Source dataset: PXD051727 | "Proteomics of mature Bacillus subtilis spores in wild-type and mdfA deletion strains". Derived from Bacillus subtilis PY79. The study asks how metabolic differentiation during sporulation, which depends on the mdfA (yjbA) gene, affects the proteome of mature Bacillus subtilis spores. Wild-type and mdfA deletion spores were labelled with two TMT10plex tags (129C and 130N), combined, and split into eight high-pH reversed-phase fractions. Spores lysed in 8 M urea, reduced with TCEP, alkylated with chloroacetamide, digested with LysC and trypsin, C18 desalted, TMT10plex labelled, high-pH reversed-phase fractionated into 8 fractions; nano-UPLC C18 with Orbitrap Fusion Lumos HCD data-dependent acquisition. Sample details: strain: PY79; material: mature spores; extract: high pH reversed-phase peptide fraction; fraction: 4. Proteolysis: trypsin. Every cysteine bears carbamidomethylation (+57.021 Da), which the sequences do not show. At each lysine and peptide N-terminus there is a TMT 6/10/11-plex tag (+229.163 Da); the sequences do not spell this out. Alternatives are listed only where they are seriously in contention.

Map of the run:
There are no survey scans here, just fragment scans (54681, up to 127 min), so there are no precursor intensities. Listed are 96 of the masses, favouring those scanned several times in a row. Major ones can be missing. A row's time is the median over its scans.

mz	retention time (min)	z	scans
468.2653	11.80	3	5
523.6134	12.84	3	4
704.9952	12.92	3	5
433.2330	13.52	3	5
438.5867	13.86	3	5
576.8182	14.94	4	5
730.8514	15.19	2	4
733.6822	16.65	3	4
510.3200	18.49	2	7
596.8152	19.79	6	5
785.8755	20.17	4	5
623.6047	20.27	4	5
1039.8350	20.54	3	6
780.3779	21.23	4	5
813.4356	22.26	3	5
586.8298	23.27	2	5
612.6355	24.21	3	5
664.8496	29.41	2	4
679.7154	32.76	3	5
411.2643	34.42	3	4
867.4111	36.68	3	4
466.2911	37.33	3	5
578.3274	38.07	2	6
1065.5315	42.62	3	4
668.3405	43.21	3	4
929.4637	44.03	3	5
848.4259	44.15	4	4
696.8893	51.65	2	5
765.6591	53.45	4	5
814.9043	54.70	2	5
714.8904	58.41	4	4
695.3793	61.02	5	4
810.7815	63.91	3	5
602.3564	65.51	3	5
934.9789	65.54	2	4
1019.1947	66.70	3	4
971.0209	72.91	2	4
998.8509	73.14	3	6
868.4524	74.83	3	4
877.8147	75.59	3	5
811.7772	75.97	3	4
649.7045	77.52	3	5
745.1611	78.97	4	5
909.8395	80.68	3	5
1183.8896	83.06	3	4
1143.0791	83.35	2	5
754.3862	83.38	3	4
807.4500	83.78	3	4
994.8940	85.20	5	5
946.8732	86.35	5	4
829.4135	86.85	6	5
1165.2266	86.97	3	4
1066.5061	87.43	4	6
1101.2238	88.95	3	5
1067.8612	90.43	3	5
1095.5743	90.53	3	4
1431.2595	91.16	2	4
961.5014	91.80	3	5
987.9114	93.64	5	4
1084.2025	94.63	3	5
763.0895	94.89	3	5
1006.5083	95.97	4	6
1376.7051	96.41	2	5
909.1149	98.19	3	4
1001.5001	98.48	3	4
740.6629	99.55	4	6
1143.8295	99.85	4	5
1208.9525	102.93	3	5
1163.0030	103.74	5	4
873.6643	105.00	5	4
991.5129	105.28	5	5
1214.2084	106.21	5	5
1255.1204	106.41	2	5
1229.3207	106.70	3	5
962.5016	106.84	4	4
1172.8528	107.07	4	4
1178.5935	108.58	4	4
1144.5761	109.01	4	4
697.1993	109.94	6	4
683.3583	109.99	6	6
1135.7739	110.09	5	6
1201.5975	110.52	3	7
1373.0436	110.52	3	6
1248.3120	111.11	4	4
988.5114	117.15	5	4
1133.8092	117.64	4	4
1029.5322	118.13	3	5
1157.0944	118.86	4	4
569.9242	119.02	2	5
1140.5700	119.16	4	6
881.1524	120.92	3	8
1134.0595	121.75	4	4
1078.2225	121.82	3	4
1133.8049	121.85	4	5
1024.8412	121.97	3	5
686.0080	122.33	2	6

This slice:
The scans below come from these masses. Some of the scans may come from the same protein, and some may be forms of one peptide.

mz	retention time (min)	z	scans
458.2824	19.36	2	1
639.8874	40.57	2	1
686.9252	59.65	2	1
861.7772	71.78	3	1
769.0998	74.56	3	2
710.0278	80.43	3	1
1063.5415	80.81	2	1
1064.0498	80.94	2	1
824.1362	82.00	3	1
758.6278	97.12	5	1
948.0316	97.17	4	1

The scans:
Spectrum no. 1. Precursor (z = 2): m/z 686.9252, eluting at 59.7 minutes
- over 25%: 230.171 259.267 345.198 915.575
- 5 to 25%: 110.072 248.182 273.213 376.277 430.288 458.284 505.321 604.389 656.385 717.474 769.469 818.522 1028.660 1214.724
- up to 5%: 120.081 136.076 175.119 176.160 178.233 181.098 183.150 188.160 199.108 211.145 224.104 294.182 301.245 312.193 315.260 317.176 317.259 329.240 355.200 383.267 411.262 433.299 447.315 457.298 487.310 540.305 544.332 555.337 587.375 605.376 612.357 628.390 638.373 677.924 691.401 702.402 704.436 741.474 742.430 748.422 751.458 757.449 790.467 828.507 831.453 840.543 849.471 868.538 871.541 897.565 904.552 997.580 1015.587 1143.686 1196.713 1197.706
Candidate: DIPTLVEK [0.99]
What each peak is:
mz,ion
181.098,internal-PT-H2O
183.150,internal-IP-CO
199.108,internal-PT
211.145,internal-IP
230.171,whole tag
294.182,internal-IPT-H2O
312.193,internal-IPT
345.198,b1
376.277,y1
411.262,internal-PTLV
430.288,a2
458.284,b2
487.310,y2-H2O
505.321,y2
540.305,internal-PTLVE
555.337,b3
604.389,y3
628.390,a4
638.373,b4-H2O
656.385,b4
677.924,precursor-H2O²⁺
717.474,y4
741.474,a5
751.458,b5-H2O
769.469,b5
818.522,y5
840.543,a6
868.538,b6
897.565,y6-H2O
915.575,y6
997.580,b7
1028.660,y7

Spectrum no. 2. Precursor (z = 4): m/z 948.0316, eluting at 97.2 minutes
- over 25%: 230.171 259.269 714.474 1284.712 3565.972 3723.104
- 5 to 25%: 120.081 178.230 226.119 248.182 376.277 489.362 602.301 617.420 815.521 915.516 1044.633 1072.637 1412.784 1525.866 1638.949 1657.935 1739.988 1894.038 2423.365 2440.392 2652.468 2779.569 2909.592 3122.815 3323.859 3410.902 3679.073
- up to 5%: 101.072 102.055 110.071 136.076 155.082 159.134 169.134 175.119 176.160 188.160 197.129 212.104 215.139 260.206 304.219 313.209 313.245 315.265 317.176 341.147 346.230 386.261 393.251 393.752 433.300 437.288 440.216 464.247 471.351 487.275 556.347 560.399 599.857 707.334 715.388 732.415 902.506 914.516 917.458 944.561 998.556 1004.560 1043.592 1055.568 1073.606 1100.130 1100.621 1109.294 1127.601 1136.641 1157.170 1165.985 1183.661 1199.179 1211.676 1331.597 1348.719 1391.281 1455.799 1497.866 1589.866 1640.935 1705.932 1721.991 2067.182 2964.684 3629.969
Candidate: M[+15.9949]SSDLKPDQLLTIVDREVSLEETPGALK selected as M+1 [0.99]
What each peak is:
mz,ion
101.072,imm(Q)
102.055,imm(E)
226.119,internal-PGA
230.171,whole tag
341.147,internal-PDQ
376.277,y1
471.351,y2-H2O
487.275,b3-CH4SO
489.362,y2
560.399,y3
602.301,b4-CH4SO
617.420,y4
714.474,y5
715.388,b5-CH4SO
815.521,y6
902.506,b12²⁺
944.561,y7
1043.592,y17²⁺
1072.637,b6-CH4SO
1073.606,y8
1100.130,y18²⁺
1136.641,b6
1348.719,b8
1412.784,b9-CH4SO
1525.866,b10-CH4SO
1589.866,b10
1638.949,b11-CH4SO
1657.935,y13
2067.182,b15-CH4SO
2423.365,y20-NH3
2440.392,y20
2652.468,y22
2909.592,b22-CH4SO
3122.815,y24

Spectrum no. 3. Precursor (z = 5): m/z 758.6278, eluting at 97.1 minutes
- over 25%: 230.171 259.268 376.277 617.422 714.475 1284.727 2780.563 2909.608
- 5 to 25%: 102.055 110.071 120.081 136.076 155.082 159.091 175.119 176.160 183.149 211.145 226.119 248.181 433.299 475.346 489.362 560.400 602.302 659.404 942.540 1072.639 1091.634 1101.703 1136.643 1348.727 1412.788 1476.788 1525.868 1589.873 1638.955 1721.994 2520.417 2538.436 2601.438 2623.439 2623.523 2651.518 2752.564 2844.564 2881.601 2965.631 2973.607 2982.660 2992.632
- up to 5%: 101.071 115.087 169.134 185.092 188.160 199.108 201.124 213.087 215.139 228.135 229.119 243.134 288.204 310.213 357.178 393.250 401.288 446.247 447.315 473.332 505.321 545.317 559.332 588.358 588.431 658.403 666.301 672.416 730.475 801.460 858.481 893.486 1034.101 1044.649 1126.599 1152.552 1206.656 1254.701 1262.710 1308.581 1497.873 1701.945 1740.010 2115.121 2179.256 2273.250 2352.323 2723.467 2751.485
Candidate: M[+15.9949]SSDLKPDQLLTIVDREVSLEETPGALK selected as M+1 [0.90]
What each peak is:
mz,ion
101.071,imm(Q)
102.055,imm(E)
226.119,internal-PGA
230.171,whole tag
357.178,internal-DQL
376.277,y1
489.362,y2
560.400,y3
602.302,b4-CH4SO
617.422,y4
666.301,b4
714.475,y5
1136.643,b6
1284.727,b8-CH4SO
1348.727,b8
1412.788,b9-CH4SO
1476.788,b9
1525.868,b10-CH4SO
1589.873,b10
1638.955,b11-CH4SO
1740.010,b12-CH4SO
2352.323,b17-CH4SO
2538.436,b19-CH4SO
2651.518,b20-CH4SO
2780.563,b21-CH4SO
2844.564,b21
2909.608,b22-CH4SO
2973.607,b22

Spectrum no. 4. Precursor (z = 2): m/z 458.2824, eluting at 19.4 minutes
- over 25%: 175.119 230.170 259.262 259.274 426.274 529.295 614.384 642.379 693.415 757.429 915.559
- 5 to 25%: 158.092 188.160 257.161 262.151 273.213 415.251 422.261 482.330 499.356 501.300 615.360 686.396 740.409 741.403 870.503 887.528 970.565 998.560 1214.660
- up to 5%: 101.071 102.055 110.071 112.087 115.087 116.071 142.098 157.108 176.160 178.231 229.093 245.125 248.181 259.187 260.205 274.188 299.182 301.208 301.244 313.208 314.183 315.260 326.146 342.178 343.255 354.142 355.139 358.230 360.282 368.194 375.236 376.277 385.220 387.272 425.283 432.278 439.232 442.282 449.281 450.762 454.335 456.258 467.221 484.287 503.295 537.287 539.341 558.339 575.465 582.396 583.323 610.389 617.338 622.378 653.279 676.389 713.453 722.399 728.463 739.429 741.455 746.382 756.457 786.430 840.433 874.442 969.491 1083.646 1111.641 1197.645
Candidate: AGGNIVR [0.99]
What each peak is:
mz,ion
112.087,imm(R-NH3)
157.108,y1-H2O
158.092,y1-NH3
175.119,y1
229.093,internal-GGN
230.170,whole tag
257.161,y2-NH3
273.213,a1
274.188,y2
301.208,b1
342.178,internal-GGNI
358.230,b2
387.272,y3
415.251,b3
449.281,precursor-H2O²⁺
484.287,y4-NH3
501.300,a4
529.295,b4
558.339,y5
614.384,a5
615.360,y6
642.379,b5
915.559,precursor
Likely co-fragmented peptide: LRQENQISR, 3+, precursor 458.27. Ions: y2 262.151, y3 375.236, b2 499.356, y4 503.295, y5 617.338, y6 746.382, b4 756.457, b5 870.503, y7 874.442, b6 998.560, b7 1111.641

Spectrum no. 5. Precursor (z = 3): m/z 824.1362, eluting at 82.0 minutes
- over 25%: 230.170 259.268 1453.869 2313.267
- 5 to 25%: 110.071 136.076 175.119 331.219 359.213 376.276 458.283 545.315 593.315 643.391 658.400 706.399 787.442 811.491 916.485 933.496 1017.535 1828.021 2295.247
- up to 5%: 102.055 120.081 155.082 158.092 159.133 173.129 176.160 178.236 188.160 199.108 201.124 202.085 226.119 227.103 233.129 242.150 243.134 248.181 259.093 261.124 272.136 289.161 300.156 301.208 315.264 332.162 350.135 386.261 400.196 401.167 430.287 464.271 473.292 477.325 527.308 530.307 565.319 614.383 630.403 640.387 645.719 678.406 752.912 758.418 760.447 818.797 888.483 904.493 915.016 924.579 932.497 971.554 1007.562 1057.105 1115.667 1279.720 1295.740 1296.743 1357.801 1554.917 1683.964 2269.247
Candidate: EVSLEETPGALKDILQNR [0.99]
What each peak is:
mz,ion
102.055,imm(E)
158.092,y1-NH3
175.119,y1
226.119,internal-PGA
230.170,whole tag
242.150,internal-GAL
272.136,y2-NH3
289.161,y2
331.219,a1
359.213,b1
400.196,y3-NH3
430.287,a2
458.283,b2
527.308,b3-H2O
530.307,y4
545.315,b3
630.403,a4
640.387,b4-H2O
643.391,y5
658.400,b4
758.418,y6
787.442,b5
811.491,internal-PGALKD
916.485,b6
1017.535,b7
1115.667,y7
1453.869,y11
1554.917,y12
1683.964,y13
1828.021,b13

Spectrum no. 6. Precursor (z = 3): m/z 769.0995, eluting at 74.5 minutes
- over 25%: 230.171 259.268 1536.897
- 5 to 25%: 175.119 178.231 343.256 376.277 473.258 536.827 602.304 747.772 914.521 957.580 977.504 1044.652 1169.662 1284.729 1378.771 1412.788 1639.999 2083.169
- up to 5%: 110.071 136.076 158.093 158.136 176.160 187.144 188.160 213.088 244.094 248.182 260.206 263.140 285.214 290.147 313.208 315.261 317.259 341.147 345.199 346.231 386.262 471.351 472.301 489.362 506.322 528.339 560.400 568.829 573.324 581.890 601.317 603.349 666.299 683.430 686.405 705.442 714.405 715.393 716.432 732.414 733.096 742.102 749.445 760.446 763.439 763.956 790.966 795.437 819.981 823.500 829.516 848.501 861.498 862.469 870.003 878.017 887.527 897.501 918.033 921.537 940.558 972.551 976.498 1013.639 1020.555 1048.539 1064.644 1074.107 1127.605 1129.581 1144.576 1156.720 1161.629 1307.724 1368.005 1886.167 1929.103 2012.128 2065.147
Candidate: M[+15.9949]SSDLKPDQLLTIVDR [0.90]
What each peak is:
mz,ion
158.093,y1-NH3
175.119,y1
230.171,whole tag
290.147,y2
568.829,b6²⁺
602.304,b4-CH4SO
603.349,y5
666.299,b4
716.432,y6
747.772,precursor-CH4SO³⁺
763.956,y11²⁺
795.437,b10²⁺
829.516,y7
878.017,y13²⁺
921.537,y14²⁺
940.558,y8-NH3
957.580,y8
1169.662,y10
1284.729,b8-CH4SO
1412.788,b9-CH4SO
1639.999,y12
1929.103,y15

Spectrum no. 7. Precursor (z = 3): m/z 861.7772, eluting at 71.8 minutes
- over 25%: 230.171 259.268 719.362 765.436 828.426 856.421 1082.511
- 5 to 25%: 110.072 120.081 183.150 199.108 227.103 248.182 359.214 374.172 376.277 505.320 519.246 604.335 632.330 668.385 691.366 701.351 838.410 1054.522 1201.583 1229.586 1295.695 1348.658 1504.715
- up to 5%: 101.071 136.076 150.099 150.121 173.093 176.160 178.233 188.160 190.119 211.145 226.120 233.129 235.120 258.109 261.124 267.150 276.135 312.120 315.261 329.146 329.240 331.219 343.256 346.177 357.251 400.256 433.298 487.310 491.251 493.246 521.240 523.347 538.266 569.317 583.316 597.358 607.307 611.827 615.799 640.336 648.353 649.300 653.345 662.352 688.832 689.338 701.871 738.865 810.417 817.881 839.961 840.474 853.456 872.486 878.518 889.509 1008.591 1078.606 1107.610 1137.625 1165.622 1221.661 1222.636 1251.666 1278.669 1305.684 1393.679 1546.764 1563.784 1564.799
Candidate: ECLSHPEFFQEAIPYEK selected as M+1 [0.99]
What each peak is:
mz,ion
101.071,imm(Q)
110.072,imm(H)
120.081,imm(F)
136.076,imm(Y)
183.150,internal-IP-CO
199.108,internal-PE-CO
211.145,internal-IP
227.103,internal-PE
230.171,whole tag
233.129,internal-PY-CO
235.120,internal-HP
258.109,internal-QE
261.124,internal-PY
276.135,internal-FQ
329.146,internal-QEA
331.219,a1
359.214,b1
374.172,internal-PEF
376.277,y1
487.310,y2-H2O
491.251,a2
505.320,y2
519.246,b2
521.240,internal-PEFF
604.335,a3
632.330,b3
649.300,internal-PEFFQ
668.385,y3
688.832,b9²⁺
689.338,b9²⁺ isotope
691.366,a4
701.351,b4-H2O
719.362,b4
765.436,y4
828.426,a5
838.410,b5-H2O
856.421,b5
878.518,y5
1054.522,a7
1078.606,y7
1082.511,b7
1229.586,b8
1504.715,b10

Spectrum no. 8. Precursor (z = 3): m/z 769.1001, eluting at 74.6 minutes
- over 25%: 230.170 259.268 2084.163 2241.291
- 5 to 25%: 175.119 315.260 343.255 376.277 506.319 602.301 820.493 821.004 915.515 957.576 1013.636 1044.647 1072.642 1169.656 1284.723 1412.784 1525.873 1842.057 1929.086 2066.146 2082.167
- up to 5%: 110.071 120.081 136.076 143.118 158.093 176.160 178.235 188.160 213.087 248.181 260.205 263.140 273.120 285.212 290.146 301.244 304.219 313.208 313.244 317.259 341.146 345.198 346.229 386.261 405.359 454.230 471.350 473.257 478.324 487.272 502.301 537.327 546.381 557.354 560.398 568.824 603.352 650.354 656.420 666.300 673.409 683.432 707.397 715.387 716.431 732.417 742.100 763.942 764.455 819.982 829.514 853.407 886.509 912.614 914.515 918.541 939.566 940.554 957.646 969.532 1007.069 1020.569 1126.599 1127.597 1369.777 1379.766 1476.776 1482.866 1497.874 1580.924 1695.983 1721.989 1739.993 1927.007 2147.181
Same precursor as scan 6 and at about the same time. The peaks in common include scan 6's y1, y2, y5, y6, y7, y8, y10 and y15.
Candidate: M[+15.9949]SSDLKPDQLLTIVDR [0.99]
What each peak is:
mz,ion
158.093,y1-NH3
175.119,y1
230.170,whole tag
273.120,y2-NH3
290.146,y2
487.272,b3-CH4SO
502.301,y4
568.824,b6²⁺
602.301,b4-CH4SO
603.352,y5
666.300,b4
715.387,b5-CH4SO
716.431,y6
829.514,y7
939.566,y8-H2O
940.554,y8-NH3
957.576,y8
1072.642,b6-CH4SO
1169.656,y10
1284.723,b8-CH4SO
1412.784,b9-CH4SO
1476.776,b9
1525.873,b10-CH4SO
1739.993,b12-CH4SO
1842.057,y14
1929.086,y15

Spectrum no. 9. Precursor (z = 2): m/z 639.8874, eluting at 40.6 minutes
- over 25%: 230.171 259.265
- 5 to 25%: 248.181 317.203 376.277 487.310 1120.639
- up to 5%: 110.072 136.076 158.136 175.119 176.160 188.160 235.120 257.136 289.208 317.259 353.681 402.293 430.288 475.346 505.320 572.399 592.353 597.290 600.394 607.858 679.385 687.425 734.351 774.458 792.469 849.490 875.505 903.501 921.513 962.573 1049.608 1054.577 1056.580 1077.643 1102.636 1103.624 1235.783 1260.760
Candidate: SLGLSSEK [0.99]
What each peak is:
mz,ion
230.171,whole tag
289.208,a1
317.203,b1
376.277,y1
402.293,a2
430.288,b2
487.310,b3
505.320,y2
572.399,a4
592.353,y3
600.394,b4
679.385,y4
687.425,b5
774.458,b6
792.469,y5
849.490,y6
875.505,a7
903.501,b7
962.573,y7

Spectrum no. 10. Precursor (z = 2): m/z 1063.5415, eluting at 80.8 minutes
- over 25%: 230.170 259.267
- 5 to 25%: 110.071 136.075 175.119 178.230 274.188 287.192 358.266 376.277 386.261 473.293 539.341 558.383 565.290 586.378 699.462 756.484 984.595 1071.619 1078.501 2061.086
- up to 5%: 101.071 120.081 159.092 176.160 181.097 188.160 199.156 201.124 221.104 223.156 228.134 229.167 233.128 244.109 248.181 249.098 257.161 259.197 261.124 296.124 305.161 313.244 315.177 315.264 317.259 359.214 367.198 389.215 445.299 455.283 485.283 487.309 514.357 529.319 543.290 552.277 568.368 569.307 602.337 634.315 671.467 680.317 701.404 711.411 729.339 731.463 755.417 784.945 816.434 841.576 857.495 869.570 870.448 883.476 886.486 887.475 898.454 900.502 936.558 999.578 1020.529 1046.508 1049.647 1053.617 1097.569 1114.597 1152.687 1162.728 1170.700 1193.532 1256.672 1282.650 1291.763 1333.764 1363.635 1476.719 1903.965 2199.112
Candidate: GVSLLGIDSVYCPM[+15.9949]DVR [0.99]
What each peak is:
mz,ion
136.075,imm(Y)
175.119,y1
230.170,whole tag
257.161,y2-NH3
259.197,a1
274.188,y2
287.192,b1
358.266,a2
386.261,b2
389.215,y3
445.299,a3
455.283,b3-H2O
473.293,b3
558.383,a4
568.368,b4-H2O
569.307,y5-CH4SO
586.378,b4
671.467,a5
699.462,b5
729.339,y6-CH4SO
756.484,b6
841.576,a7
869.570,b7
984.595,b8
1053.617,b9-H2O
1071.619,b9
1078.501,y9-CH4SO
1152.687,b10-H2O
1170.700,b10
1193.532,y10-CH4SO
1333.764,b11
1363.635,y12-CH4SO
1476.719,y13-CH4SO

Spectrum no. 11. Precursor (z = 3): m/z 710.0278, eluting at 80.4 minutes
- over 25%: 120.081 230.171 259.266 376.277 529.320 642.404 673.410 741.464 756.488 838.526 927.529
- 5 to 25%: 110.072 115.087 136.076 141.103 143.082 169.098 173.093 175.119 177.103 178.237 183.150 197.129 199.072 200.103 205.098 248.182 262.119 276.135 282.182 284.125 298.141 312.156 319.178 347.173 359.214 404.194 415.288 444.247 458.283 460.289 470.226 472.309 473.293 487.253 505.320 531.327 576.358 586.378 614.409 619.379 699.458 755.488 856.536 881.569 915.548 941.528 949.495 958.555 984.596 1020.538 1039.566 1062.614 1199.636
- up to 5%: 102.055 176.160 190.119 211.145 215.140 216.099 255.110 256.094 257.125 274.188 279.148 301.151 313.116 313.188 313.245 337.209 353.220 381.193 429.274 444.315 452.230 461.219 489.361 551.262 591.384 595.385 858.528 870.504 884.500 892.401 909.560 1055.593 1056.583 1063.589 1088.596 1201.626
Candidate: unidentified

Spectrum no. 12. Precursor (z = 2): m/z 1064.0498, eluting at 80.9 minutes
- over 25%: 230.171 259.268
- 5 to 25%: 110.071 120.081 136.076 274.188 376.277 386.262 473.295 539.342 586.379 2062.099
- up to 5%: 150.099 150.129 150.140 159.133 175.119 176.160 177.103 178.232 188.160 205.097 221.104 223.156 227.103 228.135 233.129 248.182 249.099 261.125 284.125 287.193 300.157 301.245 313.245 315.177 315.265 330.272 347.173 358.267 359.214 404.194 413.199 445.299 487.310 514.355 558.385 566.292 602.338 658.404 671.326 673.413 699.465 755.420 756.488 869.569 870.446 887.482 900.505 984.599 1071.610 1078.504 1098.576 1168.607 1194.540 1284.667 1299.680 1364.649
Candidate: GVSLLGIDSVYCPM[+15.9949]DVR selected as M+1 [0.99]
What each peak is:
mz,ion
136.076,imm(Y)
175.119,y1
230.171,whole tag
274.188,y2
287.193,b1
358.267,a2
386.262,b2
445.299,a3
473.295,b3
558.385,a4
586.379,b4
699.465,b5
756.488,b6
869.569,b7
984.599,b8
1078.504,y9-CH4SO

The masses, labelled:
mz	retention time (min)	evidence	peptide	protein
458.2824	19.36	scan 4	AGGNIVR	yhfP
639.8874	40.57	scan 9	SLGLSSEK	bcsA
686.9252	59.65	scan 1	DIPTLVEK	bcsA
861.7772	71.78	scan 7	ECLSHPEFFQEAIPYEK selected as M+1	bcsA
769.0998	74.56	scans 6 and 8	M[+15.9949]SSDLKPDQLLTIVDR	yhfP
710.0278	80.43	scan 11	unassigned	-
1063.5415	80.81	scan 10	GVSLLGIDSVYCPM[+15.9949]DVR	yhfP
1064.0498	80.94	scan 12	GVSLLGIDSVYCPM[+15.9949]DVR selected as M+1	yhfP
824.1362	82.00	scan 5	EVSLEETPGALKDILQNR	yhfP
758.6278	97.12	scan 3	M[+15.9949]SSDLKPDQLLTIVDREVSLEETPGALK selected as M+1	yhfP
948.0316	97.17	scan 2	M[+15.9949]SSDLKPDQLLTIVDREVSLEETPGALK selected as M+1	yhfP

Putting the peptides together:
- Scans 1, 7 and 9: 3 peptides of Putative chalcone synthase (bcsA, P54157). These scans cover residues 87-103, 252-259 and 298-305 of its 365 residues.
- Scans 2, 3, 4, 5, 6, 8, 10 and 12: 5 peptides of Putative quinone oxidoreductase YhfP (yhfP, O07615). These scans cover residues 53-59, 265-281 and 288-321 of its 330 residues.